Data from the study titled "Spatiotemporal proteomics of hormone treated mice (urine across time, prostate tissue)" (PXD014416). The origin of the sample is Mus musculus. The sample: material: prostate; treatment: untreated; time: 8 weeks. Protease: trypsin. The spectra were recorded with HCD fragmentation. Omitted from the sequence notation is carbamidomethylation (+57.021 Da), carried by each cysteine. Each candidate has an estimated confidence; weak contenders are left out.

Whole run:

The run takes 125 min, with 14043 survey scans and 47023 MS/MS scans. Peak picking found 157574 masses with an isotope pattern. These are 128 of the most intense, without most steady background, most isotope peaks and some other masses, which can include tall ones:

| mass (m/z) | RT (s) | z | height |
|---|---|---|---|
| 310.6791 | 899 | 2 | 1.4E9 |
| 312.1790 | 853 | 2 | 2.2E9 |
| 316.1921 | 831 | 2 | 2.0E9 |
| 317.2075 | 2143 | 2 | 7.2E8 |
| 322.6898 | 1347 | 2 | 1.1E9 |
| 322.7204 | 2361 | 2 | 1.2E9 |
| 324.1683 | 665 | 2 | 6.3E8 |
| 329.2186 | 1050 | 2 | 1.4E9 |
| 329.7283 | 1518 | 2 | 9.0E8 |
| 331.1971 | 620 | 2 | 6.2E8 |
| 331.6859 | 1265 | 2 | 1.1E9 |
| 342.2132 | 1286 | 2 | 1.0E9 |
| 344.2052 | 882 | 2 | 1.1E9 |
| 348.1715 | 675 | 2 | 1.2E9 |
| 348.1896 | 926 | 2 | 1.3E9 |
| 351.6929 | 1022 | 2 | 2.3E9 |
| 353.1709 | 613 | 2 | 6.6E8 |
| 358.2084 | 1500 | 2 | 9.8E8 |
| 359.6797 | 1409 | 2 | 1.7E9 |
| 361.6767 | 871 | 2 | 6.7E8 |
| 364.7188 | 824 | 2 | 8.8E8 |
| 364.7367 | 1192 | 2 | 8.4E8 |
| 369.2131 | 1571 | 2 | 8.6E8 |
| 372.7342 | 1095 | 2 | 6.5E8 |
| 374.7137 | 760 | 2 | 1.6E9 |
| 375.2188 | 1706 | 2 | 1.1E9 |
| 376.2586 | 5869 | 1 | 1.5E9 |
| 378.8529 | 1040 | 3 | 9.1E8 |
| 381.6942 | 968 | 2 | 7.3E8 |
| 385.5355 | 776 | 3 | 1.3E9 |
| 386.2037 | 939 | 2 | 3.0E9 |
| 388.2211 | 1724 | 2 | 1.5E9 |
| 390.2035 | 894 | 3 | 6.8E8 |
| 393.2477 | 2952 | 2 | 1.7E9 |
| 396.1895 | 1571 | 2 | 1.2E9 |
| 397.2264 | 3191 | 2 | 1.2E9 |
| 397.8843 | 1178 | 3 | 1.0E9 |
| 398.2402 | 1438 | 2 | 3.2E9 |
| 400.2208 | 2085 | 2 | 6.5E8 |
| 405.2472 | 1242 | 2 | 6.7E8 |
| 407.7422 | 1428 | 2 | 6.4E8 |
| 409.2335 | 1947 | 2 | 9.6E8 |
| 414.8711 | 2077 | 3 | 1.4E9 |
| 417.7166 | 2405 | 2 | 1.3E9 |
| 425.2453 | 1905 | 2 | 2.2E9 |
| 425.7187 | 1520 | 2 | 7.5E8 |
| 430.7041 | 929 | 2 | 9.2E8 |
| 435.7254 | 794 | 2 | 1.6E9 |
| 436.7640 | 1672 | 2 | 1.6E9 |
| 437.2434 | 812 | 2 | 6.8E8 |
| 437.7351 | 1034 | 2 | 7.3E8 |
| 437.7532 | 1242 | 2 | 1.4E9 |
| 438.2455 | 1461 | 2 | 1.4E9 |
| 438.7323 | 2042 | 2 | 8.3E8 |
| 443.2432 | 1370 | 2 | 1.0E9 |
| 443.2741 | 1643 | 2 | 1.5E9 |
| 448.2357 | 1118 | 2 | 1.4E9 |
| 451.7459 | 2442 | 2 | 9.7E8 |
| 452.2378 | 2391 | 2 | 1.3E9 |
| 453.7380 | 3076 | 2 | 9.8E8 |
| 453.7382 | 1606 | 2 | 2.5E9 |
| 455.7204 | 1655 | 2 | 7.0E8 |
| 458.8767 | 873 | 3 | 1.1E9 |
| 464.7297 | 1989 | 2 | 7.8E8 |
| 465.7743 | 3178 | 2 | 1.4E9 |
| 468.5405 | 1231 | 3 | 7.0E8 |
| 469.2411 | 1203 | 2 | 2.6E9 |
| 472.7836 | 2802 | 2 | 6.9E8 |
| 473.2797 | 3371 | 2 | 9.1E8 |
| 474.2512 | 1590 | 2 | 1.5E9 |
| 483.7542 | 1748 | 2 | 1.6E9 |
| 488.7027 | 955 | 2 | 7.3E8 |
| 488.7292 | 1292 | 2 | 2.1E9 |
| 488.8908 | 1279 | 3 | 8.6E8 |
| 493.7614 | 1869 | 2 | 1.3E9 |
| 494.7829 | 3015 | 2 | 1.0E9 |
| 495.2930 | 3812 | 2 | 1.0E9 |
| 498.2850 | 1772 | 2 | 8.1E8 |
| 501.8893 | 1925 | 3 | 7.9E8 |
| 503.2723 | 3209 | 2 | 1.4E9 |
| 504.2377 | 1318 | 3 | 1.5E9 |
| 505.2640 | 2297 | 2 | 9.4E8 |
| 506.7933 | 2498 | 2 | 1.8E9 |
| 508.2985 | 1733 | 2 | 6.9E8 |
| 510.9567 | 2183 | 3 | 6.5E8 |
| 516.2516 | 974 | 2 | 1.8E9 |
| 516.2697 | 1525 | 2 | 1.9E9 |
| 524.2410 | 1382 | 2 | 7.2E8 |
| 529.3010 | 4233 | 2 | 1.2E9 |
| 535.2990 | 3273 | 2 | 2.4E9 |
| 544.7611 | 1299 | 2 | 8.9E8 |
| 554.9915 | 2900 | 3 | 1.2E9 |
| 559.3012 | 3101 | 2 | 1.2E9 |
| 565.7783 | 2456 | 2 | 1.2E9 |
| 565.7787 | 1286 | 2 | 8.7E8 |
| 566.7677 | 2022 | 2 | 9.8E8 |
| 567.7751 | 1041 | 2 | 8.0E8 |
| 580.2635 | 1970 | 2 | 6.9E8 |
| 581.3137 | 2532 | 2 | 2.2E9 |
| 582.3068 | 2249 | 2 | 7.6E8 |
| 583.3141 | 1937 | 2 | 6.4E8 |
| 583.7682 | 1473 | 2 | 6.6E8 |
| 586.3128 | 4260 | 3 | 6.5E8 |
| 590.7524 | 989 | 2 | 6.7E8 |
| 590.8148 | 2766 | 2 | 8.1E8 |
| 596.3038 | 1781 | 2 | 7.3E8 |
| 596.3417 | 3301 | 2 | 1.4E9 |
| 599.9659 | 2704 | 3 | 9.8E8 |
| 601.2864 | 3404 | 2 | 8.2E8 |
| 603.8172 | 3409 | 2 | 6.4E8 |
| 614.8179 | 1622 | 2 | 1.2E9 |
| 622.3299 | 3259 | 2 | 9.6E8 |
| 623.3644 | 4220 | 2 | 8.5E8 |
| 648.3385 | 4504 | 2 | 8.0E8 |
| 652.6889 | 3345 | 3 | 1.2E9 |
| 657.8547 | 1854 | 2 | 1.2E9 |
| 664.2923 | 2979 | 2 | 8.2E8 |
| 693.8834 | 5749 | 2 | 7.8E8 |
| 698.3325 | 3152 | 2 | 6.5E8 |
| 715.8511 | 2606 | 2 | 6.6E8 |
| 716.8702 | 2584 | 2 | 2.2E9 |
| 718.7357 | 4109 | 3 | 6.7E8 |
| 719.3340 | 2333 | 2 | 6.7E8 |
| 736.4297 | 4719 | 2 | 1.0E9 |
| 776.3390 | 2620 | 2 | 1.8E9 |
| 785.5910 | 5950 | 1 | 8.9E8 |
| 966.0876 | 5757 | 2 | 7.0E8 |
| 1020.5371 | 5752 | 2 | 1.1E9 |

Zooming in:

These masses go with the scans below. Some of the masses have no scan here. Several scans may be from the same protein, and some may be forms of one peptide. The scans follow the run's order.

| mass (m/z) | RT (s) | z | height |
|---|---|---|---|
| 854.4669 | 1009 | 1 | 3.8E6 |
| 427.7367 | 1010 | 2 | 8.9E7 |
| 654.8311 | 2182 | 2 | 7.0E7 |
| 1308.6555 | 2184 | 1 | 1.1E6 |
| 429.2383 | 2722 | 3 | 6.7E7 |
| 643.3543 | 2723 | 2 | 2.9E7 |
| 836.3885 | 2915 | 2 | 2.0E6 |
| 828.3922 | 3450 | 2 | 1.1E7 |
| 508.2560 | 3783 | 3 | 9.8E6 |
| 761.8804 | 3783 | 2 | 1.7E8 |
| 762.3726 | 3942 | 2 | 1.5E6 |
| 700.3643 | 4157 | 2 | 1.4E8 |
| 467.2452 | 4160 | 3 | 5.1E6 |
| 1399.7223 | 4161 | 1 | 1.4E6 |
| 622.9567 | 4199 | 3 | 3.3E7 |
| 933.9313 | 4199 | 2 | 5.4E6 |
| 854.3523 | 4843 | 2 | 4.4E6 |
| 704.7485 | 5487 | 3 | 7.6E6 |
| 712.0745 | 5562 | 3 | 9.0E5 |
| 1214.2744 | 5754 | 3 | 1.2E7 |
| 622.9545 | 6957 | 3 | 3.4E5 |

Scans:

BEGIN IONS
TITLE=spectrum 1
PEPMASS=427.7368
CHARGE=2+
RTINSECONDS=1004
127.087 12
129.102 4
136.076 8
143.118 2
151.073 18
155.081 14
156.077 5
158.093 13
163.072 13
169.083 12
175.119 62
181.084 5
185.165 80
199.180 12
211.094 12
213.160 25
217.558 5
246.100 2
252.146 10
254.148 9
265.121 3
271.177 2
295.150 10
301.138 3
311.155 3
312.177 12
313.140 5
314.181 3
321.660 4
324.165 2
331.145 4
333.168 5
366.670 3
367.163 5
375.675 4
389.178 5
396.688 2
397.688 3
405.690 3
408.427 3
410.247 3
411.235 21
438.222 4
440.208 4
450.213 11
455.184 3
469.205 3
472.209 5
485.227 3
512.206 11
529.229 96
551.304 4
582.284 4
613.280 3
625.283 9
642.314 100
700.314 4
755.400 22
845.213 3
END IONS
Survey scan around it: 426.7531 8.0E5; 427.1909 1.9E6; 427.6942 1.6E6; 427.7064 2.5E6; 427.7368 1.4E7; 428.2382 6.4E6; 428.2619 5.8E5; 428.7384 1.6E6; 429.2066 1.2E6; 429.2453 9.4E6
Leading candidate: VLIGCHR, near certain, 99%
Peak annotations: 158.093: y1-NH3+, 175.119: y1+, 185.165: a2+, 213.160: b2+, 265.121: y4++, 295.150: y2-NH3+, 312.177: y2+, 321.660: y5++, 331.145: IGC internal, 455.184: y3-NH3+, 472.209: y3+, 512.206: y4-NH3+, 529.229: y4+, 625.283: y5-NH3+, 642.314: y5+, 755.400: y6+

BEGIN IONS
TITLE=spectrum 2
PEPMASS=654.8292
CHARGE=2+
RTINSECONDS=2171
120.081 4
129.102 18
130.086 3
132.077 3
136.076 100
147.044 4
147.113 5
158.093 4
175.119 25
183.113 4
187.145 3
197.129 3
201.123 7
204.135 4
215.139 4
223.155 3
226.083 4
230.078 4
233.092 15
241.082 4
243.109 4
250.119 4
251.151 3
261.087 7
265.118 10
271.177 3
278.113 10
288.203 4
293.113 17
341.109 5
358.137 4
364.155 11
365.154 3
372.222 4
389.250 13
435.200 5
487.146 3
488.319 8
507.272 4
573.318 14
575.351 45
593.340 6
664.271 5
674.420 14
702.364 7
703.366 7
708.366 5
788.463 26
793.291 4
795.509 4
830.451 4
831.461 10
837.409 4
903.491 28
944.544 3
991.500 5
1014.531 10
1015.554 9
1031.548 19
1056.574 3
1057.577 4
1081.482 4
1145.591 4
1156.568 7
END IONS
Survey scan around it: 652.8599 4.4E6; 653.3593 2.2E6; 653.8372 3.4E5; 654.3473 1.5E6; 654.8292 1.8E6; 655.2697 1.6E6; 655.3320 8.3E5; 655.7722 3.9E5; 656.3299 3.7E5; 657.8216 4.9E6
Leading candidate: YNQDNVSVTIR, near certain, 99%
Peak annotations: 136.076: imm Y, 158.093: y1-NH3+, 175.119: y1+, 183.113: VT-H2O internal, 187.145: TI-CO internal, 197.129: TI-H2O internal, 201.123: VT internal, 215.139: TI internal, 230.078: DN internal, 243.109: NQ internal, 250.119: a2+, 261.087: b2-NH3+, 271.177: y2-NH3+, 278.113: b2+, 288.203: y2+, 358.137: NQD internal, 372.222: y3-NH3+, 389.250: y3+, 488.319: y4+, 507.272: y9-H2O++, 575.351: y5+, 674.420: y6+, 788.463: y7+, 903.491: y8+, 1014.531: y9-NH3+, 1031.548: y9+, 1145.591: y10+

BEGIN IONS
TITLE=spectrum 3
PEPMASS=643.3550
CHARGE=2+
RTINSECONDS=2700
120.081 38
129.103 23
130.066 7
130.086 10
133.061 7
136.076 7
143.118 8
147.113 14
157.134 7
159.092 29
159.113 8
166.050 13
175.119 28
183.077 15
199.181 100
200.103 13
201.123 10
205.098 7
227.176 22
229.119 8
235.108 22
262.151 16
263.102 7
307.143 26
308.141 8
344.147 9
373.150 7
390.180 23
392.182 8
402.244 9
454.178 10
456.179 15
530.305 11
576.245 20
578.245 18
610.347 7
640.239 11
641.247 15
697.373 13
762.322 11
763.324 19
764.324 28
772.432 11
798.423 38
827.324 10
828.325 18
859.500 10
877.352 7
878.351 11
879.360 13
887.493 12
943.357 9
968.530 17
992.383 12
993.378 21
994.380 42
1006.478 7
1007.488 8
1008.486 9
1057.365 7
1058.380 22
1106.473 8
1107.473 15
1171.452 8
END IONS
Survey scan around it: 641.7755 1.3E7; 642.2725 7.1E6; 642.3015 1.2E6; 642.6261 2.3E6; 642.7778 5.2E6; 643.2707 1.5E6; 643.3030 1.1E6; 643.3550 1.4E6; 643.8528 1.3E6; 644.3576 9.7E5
Leading candidate: FGLGITSHVAQR, very likely, 90%
Peak annotations: 120.081: imm F, 175.119: y1+, 205.098: b2+, 610.347: y5+, 697.373: y6+, 798.423: y7+, 968.530: y9+

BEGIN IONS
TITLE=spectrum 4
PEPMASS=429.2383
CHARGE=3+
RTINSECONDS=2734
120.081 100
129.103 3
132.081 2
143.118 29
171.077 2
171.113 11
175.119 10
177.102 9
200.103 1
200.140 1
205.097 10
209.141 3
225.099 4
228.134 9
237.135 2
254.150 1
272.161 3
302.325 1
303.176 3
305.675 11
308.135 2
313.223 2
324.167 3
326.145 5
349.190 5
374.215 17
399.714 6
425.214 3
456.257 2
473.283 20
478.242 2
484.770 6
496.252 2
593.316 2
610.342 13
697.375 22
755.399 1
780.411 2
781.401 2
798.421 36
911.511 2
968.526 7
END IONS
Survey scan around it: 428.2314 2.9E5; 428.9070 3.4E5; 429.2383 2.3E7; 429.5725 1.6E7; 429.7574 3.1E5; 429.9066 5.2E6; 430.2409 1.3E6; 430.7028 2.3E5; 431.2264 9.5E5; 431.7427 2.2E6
The same neutral mass as scan 3, at another charge. Recurring here: that scan's b2+, y1+, y5+, y6+, y7+ and y9+.
Leading candidate: FGLGITSHVAQR, near certain, 99%
Peak annotations: 120.081: imm F, 143.118: GL-CO internal, 171.113: GL internal, 175.119: y1+, 177.102: a2+, 200.103: AQ internal, 205.097: b2+, 209.141: HV-CO internal, 225.099: SH internal, 228.134: GLG internal, 237.135: HV internal, 254.150: GIT-H2O internal, 272.161: GIT internal, 303.176: y2+, 305.675: y5++, 308.135: TSH-H2O internal, 324.167: SHV internal, 326.145: TSH internal, 349.190: y6++, 374.215: y3+, 399.714: y7++, 425.214: TSHV internal, 456.257: y8++, 473.283: y4+, 484.770: y9++, 593.316: y5-NH3+, 610.342: y5+, 697.375: y6+, 780.411: y7-H2O+, 781.401: y7-NH3+, 798.421: y7+, 911.511: y8+, 968.526: y9+

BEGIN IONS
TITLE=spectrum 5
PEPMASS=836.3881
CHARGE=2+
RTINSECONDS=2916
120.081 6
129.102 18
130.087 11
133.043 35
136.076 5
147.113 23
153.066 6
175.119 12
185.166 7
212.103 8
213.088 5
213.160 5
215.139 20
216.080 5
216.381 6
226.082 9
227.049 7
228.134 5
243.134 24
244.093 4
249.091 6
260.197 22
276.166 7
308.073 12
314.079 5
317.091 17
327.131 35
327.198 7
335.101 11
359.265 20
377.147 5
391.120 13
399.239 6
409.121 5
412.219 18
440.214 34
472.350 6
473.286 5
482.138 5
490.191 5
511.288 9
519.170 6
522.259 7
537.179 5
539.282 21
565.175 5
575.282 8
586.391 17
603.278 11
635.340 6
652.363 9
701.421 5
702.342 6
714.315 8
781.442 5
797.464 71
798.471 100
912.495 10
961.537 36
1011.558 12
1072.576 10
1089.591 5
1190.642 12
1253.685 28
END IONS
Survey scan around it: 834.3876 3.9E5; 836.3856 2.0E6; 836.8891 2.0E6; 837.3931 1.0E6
Leading candidate: SSCM[Oxidation]TQYPDNIVLK, near certain, 99%
Peak annotations: 129.102: y1-H2O+, 130.087: y1-NH3+, 133.043: imm C(cam), 136.076: imm Y, 147.113: y1+, 260.197: y2+, 317.091: b3-H2O+, 327.131: PDN internal, 335.101: b3+, 359.265: y3+, 377.147: M[Oxidation]TQ internal, 409.121: CM[Oxidation]T internal, 440.214: PDNI internal, 472.350: y4+, 482.138: b4+, 490.191: YPDN internal, 537.179: CM[Oxidation]TQ internal, 539.282: PDNIV internal, 565.175: b5-H2O+, 586.391: y5+, 652.363: PDNIVL internal, 701.421: y6+, 781.442: y7-NH3+, 798.471: y7+, 961.537: y8+, 1072.576: y9-NH3+, 1089.591: y9+, 1190.642: y10+

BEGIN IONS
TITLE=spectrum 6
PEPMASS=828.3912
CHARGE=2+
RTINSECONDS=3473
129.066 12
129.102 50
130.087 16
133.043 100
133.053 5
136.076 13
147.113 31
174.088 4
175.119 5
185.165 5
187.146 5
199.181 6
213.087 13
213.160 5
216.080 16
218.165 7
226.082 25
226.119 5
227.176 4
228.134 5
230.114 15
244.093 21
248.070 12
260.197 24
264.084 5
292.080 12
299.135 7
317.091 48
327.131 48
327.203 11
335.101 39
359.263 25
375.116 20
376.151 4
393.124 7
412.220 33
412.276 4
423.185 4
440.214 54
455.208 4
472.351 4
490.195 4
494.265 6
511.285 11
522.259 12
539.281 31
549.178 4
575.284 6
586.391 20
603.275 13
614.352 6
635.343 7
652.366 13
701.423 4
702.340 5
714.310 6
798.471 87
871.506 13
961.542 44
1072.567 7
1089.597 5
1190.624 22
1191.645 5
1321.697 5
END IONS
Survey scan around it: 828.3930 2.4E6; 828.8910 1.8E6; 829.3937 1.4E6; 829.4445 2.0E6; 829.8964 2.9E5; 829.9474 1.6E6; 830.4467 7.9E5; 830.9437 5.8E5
Relative to scan 5, this peptide measures about 15.99 Da lighter. Shared peaks include that scan's y3+, y4+, y5+, y6+, y7+, y8+, y9+ and y10+.
Leading candidate: SSCMTQYPDNIVLK, near certain, 99%
Peak annotations: 129.102: y1-H2O+, 130.087: y1-NH3+, 133.043: imm C(cam), 136.076: imm Y, 147.113: y1+, 260.197: y2+, 317.091: b3-H2O+, 327.131: PDN internal, 327.203: NIV internal, 335.101: b3+, 359.263: y3+, 375.116: CMT-H2O internal, 376.151: YPD internal, 393.124: CMT internal, 440.214: PDNI internal, 472.351: y4+, 490.195: YPDN internal, 539.281: PDNIV internal, 549.178: b5-H2O+, 586.391: y5+, 652.366: PDNIVL internal, 701.423: y6+, 798.471: y7+, 961.542: y8+, 1072.567: y9-NH3+, 1089.597: y9+, 1190.624: y10+, 1321.697: y11+

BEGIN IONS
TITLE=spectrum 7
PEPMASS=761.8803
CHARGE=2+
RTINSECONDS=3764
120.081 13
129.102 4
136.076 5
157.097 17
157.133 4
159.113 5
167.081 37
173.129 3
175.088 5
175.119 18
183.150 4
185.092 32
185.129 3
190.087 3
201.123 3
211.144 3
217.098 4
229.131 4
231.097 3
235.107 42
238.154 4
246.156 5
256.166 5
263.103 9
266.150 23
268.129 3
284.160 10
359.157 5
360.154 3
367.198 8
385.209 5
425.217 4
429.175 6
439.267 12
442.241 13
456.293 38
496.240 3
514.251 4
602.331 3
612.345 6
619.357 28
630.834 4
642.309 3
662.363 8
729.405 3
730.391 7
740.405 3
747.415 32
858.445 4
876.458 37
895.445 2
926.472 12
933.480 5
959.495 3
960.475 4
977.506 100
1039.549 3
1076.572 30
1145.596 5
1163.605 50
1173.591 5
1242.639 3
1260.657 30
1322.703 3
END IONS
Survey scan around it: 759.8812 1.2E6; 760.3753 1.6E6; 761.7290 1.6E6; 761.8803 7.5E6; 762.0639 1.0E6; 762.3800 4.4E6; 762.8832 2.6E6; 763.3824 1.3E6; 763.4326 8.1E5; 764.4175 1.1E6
Leading candidate: DFPSVTEQYPIAR, near certain, 99%
Peak annotations: 120.081: imm F, 136.076: imm Y, 157.097: PS-CO internal, 157.133: IA-CO internal, 167.081: PS-H2O internal, 173.129: VT-CO internal, 175.119: y1+, 183.150: PI-CO internal, 185.092: PS internal, 185.129: IA internal, 201.123: VT internal, 211.144: PI internal, 229.131: y2-NH3+, 231.097: TE internal, 235.107: a2+, 246.156: y2+, 263.103: b2+, 266.150: PSV-H2O internal, 284.160: PSV internal, 359.157: TEQ internal, 360.154: b3+, 385.209: PSVT internal, 429.175: b4-H2O+, 439.267: y4-NH3+, 456.293: y4+, 514.251: PSVTE internal, 602.331: y5-NH3+, 619.357: y5+, 630.834: y11++, 642.309: PSVTEQ internal, 730.391: y6-NH3+, 747.415: y6+, 858.445: y7-H2O+, 876.458: y7+, 959.495: y8-H2O+, 960.475: y8-NH3+, 977.506: y8+, 1076.572: y9+, 1145.596: y10-H2O+, 1163.605: y10+, 1242.639: y11-H2O+, 1260.657: y11+

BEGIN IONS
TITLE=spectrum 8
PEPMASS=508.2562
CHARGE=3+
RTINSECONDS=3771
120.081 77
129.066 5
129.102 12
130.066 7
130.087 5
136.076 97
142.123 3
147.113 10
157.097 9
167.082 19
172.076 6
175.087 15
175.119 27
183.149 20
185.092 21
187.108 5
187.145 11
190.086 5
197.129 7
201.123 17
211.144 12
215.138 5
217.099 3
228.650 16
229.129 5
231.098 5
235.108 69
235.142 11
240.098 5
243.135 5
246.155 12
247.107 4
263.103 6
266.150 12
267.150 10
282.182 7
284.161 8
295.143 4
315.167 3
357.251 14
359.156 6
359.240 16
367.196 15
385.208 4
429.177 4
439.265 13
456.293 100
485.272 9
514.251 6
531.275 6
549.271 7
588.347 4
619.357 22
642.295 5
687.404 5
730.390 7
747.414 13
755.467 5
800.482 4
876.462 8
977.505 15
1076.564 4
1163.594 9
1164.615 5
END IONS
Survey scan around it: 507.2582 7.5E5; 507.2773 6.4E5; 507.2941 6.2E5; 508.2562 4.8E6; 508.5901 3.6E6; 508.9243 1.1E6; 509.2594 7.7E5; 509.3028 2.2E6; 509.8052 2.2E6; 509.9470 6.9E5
Same neutral mass as scan 7, at another charge and at about the same time. Shared peaks include that scan's y2+, y4+, y5+, y6+, y7+, y8+, y9+ and y10+.
Leading candidate: DFPSVTEQYPIAR, near certain, 99%
Peak annotations: 120.081: imm F, 136.076: imm Y, 157.097: PS-CO internal, 167.082: PS-H2O internal, 175.119: y1+, 183.149: PI-CO internal, 185.092: PS internal, 187.108: SV internal, 201.123: VT internal, 211.144: PI internal, 228.650: y4++, 229.129: y2-NH3+, 231.098: TE internal, 235.108: a2+, 246.155: y2+, 263.103: b2+, 266.150: PSV-H2O internal, 282.182: PIA internal, 284.161: PSV internal, 359.156: TEQ internal, 359.240: y3+, 385.208: PSVT internal, 429.177: b4-H2O+, 439.265: y4-NH3+, 456.293: y4+, 514.251: PSVTE internal, 619.357: y5+, 730.390: y6-NH3+, 747.414: y6+, 876.462: y7+, 977.505: y8+, 1076.564: y9+, 1163.594: y10+

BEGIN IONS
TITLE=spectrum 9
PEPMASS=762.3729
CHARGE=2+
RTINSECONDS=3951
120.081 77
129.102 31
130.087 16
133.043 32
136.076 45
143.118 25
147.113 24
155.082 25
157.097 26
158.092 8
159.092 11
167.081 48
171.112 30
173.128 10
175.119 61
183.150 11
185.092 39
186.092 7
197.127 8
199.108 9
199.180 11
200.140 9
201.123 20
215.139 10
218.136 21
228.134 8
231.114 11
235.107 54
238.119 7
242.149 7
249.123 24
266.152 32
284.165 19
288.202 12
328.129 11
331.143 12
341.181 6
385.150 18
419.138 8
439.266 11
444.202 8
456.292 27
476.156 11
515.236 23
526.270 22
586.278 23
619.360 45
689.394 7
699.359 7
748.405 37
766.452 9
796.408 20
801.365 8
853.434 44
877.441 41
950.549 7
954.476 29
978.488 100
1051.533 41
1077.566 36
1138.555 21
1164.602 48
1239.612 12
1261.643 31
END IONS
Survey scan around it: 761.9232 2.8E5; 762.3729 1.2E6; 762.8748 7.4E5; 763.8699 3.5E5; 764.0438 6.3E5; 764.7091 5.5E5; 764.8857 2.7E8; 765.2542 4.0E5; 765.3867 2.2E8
Compared with scan 8, the neutral mass is about 0.98 Da heavier. Recurring here: scan 8's y1+, y4+ and y5+. Shifted by that mass: that scan's y6+ to 748.405, y7+ to 877.441, y8+ to 978.488, y9+ to 1077.566, y10+ to 1164.602.
Leading candidate: DFPSVTEQ[Deamidated]YPIAR, near certain, 99%
Peak annotations: 120.081: imm F, 136.076: imm Y, 157.097: PS-CO internal, 158.092: y1-NH3+, 167.081: PS-H2O internal, 173.128: VT-CO internal, 175.119: y1+, 185.092: PS internal, 201.123: VT internal, 235.107: a2+, 439.266: y4-NH3+, 456.292: y4+, 619.360: y5+, 748.405: y6+, 877.441: y7+, 978.488: y8+, 1077.566: y9+, 1164.602: y10+, 1261.643: y11+

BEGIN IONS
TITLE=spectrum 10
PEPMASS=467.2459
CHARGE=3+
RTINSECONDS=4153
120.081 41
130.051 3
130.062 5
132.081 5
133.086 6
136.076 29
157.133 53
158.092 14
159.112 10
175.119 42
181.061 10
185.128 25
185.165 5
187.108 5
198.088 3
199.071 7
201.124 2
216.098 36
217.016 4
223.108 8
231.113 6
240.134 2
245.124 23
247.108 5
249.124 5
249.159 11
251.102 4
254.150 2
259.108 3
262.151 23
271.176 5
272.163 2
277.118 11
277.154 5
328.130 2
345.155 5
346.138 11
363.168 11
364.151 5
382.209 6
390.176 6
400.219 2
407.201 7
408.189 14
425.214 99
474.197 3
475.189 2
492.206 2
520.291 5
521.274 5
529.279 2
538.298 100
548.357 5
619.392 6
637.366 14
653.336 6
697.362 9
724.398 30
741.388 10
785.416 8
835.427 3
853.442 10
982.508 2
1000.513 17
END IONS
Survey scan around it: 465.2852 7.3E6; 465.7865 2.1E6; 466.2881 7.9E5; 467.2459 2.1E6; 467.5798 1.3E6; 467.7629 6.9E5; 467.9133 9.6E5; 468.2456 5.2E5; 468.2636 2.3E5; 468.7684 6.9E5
Leading candidate: ALSQFESVIYSR, near certain, 99%
Peak annotations: 120.081: imm F, 136.076: imm Y, 157.133: a2+, 158.092: y1-NH3+, 159.112: SV-CO internal, 175.119: y1+, 185.128: b2+, 187.108: SV internal, 198.088: SQ-H2O internal, 201.124: LS internal, 216.098: SQ internal, 223.108: YS-CO internal, 245.124: y2-NH3+, 249.124: FE-CO internal, 249.159: IY-CO internal, 251.102: YS internal, 254.150: b3-H2O+, 259.108: FE-H2O internal, 262.151: y2+, 272.163: b3+, 277.118: FE internal, 277.154: IY internal, 345.155: SQF-H2O internal, 346.138: FES-H2O internal, 363.168: SQF internal, 364.151: FES internal, 382.209: b4-H2O+, 400.219: b4+, 407.201: y3-H2O+, 408.189: y3-NH3+, 425.214: y3+, 492.206: SQFE internal, 520.291: y4-H2O+, 521.274: y4-NH3+, 529.279: b5-H2O+, 538.298: y4+, 637.366: y5+, 724.398: y6+, 835.427: y7-H2O+, 853.442: y7+, 1000.513: y8+

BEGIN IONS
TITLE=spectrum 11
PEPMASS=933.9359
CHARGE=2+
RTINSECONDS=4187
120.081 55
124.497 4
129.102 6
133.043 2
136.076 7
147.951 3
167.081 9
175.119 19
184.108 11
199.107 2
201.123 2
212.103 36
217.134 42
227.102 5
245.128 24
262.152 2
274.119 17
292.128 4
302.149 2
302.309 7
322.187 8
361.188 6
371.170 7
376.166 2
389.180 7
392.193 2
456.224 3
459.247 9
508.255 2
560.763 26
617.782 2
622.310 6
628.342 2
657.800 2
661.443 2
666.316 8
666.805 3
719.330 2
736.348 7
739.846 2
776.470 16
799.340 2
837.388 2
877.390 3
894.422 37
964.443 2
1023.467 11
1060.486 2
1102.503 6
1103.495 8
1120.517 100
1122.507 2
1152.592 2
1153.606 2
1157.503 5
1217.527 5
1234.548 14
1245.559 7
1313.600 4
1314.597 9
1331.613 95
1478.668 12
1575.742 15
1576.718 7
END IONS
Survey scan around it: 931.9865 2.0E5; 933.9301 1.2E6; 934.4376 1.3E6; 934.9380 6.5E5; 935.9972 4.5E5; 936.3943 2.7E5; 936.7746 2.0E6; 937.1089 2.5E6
Leading candidate: GSFPFPNPEGTNYHFR, very likely, 90%
Peak annotations: 120.081: imm F, 136.076: imm Y, 175.119: y1+, 184.108: PN-CO internal, 199.107: PE-CO internal, 212.103: PN internal, 217.134: FP-CO internal, 227.102: PE internal, 245.128: FP internal, 274.119: b3-H2O+, 292.128: b3+, 322.187: y2+, 361.188: a4+, 371.170: b4-H2O+, 389.180: b4+, 456.224: PFPN internal, 459.247: y3+, 560.763: y9++, 617.782: y10++, 622.310: y4+, 657.800: y11-NH3++, 666.316: y11++, 719.330: y5-NH3+, 736.348: y5+, 739.846: y12++, 837.388: y6+, 877.390: y7-NH3+, 894.422: y7+, 1023.467: y8+, 1102.503: y9-H2O+, 1103.495: y9-NH3+, 1120.517: y9+, 1217.527: y10-NH3+, 1234.548: y10+, 1245.559: b12+, 1313.600: y11-H2O+, 1314.597: y11-NH3+, 1331.613: y11+, 1478.668: y12+, 1575.742: y13+

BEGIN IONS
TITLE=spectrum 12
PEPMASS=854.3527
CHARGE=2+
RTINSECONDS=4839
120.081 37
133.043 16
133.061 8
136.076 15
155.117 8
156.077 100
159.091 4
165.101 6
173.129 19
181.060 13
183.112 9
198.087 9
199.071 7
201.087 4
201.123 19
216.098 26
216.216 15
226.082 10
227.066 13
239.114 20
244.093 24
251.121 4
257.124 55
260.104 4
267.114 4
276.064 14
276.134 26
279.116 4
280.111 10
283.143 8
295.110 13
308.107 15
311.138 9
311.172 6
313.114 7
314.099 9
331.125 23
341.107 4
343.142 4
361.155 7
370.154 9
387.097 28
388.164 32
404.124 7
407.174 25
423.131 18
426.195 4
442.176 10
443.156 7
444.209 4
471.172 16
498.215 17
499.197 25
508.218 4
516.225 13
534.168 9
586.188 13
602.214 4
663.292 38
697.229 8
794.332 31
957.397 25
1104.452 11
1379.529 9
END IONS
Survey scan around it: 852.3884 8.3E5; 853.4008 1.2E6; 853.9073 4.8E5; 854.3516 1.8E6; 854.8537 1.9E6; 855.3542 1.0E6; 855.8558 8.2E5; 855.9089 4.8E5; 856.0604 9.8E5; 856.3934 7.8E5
Leading candidate: LSQDCFYMFQMTH, near certain, 99%
Peak annotations: 120.081: imm F, 133.043: imm C(cam), 136.076: imm Y, 156.077: y1+, 173.129: a2+, 183.112: b2-H2O+, 198.087: SQ-H2O internal, 201.123: b2+, 216.098: SQ internal, 239.114: y2-H2O+, 244.093: QD internal, 251.121: MF-CO internal, 257.124: y2+, 260.104: QM internal, 267.114: YM-CO internal, 276.064: DC internal, 276.134: FQ internal, 279.116: MF internal, 280.111: CF-CO internal, 283.143: FY-CO internal, 295.110: YM internal, 308.107: CF internal, 311.138: FY internal, 311.172: b3-H2O+, 313.114: SQD-H2O internal, 331.125: SQD internal, 343.142: QMT-H2O internal, 361.155: QMT internal, 370.154: y3-H2O+, 388.164: y3+, 404.124: QDC internal, 407.174: MFQ internal, 423.131: DCF internal, 426.195: b4-H2O+, 442.176: FYM internal, 444.209: b4+, 471.172: CFY internal, 498.215: y4-H2O+, 499.197: y4-NH3+, 516.225: y4+, 602.214: CFYM internal, 663.292: y5+, 794.332: y6+, 957.397: y7+, 1379.529: y10+

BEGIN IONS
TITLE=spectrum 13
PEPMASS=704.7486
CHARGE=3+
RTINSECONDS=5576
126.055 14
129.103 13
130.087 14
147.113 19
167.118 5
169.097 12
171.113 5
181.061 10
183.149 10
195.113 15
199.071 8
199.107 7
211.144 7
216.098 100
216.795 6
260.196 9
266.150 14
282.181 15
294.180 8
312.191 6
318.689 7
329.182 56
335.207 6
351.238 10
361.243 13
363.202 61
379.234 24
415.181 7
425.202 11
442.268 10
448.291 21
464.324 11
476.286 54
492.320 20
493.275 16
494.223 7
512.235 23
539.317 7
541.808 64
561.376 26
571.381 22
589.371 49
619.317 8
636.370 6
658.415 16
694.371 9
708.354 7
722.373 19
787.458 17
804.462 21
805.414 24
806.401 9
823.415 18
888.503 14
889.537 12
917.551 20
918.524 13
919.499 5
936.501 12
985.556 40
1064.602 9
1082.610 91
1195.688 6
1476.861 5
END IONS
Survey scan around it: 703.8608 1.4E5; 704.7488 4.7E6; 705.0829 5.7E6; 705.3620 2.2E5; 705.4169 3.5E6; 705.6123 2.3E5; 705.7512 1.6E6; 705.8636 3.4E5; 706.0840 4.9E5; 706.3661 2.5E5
Leading candidate: SQLLPPPALLPPTESPITIK, near certain, 99%
Peak annotations: 129.103: y1-H2O+, 130.087: y1-NH3+, 147.113: y1+, 167.118: PP-CO internal, 169.097: PA internal, 171.113: PT-CO internal, 183.149: LP-CO internal, 195.113: PP internal, 199.071: b2-NH3+, 199.107: PT internal, 211.144: LP internal, 216.098: b2+, 260.196: y2+, 266.150: PPA internal, 282.181: PAL internal, 294.180: PIT-H2O internal, 312.191: PIT internal, 329.182: b3+, 361.243: y3+, 363.202: PPPA internal, 379.234: PPAL internal, 415.181: PTES internal, 425.202: PPTE internal, 442.268: b4+, 476.286: PPPAL internal, 492.320: PPALL internal, 493.275: y9++, 512.235: PPTES internal, 539.317: b5+, 541.808: y10++, 571.381: y5+, 589.371: PPPALL internal, 636.370: b6+, 658.415: y6+, 787.458: y7+, 804.462: b8+, 888.503: y8+, 917.551: b9+, 985.556: y9+, 1064.602: y10-H2O+, 1082.610: y10+, 1195.688: y11+, 1476.861: y14+

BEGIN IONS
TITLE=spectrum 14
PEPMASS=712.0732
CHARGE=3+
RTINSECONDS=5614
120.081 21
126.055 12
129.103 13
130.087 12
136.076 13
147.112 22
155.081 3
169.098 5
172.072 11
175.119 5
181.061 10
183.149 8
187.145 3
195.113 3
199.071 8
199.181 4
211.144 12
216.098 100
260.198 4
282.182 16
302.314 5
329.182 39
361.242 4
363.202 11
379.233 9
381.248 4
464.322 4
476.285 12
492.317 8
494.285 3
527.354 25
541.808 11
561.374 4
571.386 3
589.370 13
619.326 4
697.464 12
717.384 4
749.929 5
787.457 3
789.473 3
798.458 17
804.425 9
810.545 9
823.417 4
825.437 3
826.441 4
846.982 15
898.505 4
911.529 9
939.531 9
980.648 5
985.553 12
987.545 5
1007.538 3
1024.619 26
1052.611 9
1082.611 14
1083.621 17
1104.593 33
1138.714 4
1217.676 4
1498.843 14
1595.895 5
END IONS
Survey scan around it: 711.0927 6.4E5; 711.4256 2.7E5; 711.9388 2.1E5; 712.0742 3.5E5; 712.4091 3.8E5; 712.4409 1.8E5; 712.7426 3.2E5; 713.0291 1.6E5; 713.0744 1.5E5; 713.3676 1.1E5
Leading candidate: no reliable match

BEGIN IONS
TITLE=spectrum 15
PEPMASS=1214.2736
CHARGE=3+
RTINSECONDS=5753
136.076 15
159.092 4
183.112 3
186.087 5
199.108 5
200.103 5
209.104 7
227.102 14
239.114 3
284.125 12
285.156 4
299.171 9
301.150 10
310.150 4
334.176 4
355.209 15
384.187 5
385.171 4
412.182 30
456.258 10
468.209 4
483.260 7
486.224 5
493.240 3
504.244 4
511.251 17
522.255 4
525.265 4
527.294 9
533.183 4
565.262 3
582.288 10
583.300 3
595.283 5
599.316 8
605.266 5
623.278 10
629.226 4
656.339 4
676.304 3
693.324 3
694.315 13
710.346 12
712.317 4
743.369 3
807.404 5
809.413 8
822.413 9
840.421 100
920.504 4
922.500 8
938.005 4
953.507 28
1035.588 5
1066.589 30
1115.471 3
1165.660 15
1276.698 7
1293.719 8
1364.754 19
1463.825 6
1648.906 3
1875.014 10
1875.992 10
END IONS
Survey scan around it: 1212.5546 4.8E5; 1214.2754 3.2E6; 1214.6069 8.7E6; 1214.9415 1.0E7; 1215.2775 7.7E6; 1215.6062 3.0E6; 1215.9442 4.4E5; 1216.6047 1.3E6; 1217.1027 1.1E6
Leading candidate: ISTDNDNSWVSTGLYLPEGQVAQVLLPSEATHAK, very likely, 90%
Peak annotations: 136.076: imm Y, 159.092: imm W, 183.112: b2-H2O+, 186.087: GQ internal, 199.108: PE-CO internal, 200.103: AQ internal, 209.104: HA internal, 227.102: PE internal, 239.114: TH internal, 284.125: PEG internal, 285.156: GQV internal, 299.171: QVA internal, 310.150: ATH internal, 334.176: GLY internal, 355.209: y3+, 385.171: PSEA internal, 412.182: PEGQ internal, 456.258: y4+, 511.251: PEGQV internal, 527.294: y5+, 582.288: PEGQVA internal, 623.278: PSEATH internal, 656.339: y6+, 743.369: y7+, 822.413: y8-H2O+, 840.421: y8+, 938.005: y18++, 953.507: y9+, 1066.589: y10+, 1115.471: b10-NH3+, 1165.660: y11+, 1276.698: y12-NH3+, 1293.719: y12+, 1364.754: y13+, 1463.825: y14+, 1648.906: y16+, 1875.014: y18+

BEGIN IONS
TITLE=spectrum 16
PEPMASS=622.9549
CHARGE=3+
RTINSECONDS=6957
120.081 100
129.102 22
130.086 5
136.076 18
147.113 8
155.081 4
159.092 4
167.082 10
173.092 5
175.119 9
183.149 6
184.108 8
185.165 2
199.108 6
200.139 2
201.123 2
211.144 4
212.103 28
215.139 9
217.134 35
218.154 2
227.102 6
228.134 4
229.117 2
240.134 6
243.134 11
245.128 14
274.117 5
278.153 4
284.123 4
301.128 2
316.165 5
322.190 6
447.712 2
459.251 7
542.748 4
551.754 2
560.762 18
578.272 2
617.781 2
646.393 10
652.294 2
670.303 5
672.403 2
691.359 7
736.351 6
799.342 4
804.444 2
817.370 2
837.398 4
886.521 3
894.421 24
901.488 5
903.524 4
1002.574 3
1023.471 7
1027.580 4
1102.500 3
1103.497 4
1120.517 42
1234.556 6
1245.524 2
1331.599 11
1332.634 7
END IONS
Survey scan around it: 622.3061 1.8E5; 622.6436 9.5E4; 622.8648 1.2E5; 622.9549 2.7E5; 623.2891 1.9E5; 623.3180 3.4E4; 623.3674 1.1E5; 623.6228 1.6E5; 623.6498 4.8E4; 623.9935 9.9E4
Same neutral mass as scan 11, at another charge, but 46 min later. The peaks in common include scan 11's y6+, y7+, y8+, y9+, y9++, y10+, y10++ and y11+.
Leading candidate: GSFPFPNPEGTNYHFR, near certain, 99%
Peak annotations: 120.081: imm F, 136.076: imm Y, 175.119: y1+, 184.108: PN-CO internal, 199.108: PE-CO internal, 212.103: PN internal, 217.134: FP-CO internal, 227.102: PE internal, 245.128: FP internal, 274.117: b3-H2O+, 284.123: PEG internal, 301.128: YH internal, 322.190: y2+, 447.712: y7++, 459.251: y3+, 551.754: y9-H2O++, 560.762: y9++, 617.781: y10++, 736.351: y5+, 837.398: y6+, 894.421: y7+, 1023.471: y8+, 1102.500: y9-H2O+, 1103.497: y9-NH3+, 1120.517: y9+, 1234.556: y10+, 1331.599: y11+

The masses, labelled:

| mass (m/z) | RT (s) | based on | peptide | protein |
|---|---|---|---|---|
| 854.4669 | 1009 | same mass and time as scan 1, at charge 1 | VLIGCHR | Tcaf3 |
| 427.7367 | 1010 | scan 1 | VLIGCHR | Tcaf3 |
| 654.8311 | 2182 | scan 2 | YNQDNVSVTIR | Tcaf3 |
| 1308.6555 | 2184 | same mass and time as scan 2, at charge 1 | YNQDNVSVTIR | Tcaf3 |
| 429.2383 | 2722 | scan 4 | FGLGITSHVAQR | Tcaf3 |
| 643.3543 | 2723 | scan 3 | FGLGITSHVAQR | Tcaf3 |
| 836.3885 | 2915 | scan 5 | SSCM[Oxidation]TQYPDNIVLK | Tcaf3 |
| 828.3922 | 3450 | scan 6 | SSCMTQYPDNIVLK | Tcaf3 |
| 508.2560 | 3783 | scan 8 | DFPSVTEQYPIAR | Tcaf3 |
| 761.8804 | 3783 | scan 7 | DFPSVTEQYPIAR | Tcaf3 |
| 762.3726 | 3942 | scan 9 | DFPSVTEQ[Deamidated]YPIAR | Tcaf3 |
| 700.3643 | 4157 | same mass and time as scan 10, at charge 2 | ALSQFESVIYSR | Tcaf3 |
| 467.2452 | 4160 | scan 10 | ALSQFESVIYSR | Tcaf3 |
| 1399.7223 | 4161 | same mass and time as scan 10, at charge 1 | ALSQFESVIYSR | Tcaf3 |
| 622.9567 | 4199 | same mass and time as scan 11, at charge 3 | GSFPFPNPEGTNYHFR | Tcaf3 |
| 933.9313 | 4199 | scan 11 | GSFPFPNPEGTNYHFR | Tcaf3 |
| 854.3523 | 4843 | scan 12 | LSQDCFYMFQMTH | Tcaf3 |
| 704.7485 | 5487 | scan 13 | SQLLPPPALLPPTESPITIK | Tcaf3 |
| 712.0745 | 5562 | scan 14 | unknown | - |
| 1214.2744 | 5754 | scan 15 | ISTDNDNSWVSTGLYLPEGQVAQVLLPSEATHAK | Tcaf3 |
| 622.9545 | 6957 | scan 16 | GSFPFPNPEGTNYHFR | Tcaf3 |

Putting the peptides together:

- Scans 1, 2, 3, 4, 5, 6, 7, 8, 9, 10, 11, 12, 13, 15 and 16: 10 peptides of TRPM8 channel-associated factor 3 (Tcaf3, Q6QR59). These scans cover residues 373-386, 388-415, 417-428, 440-452, 473-485, 507-560, 563-569 and 613-623 of its 914 residues.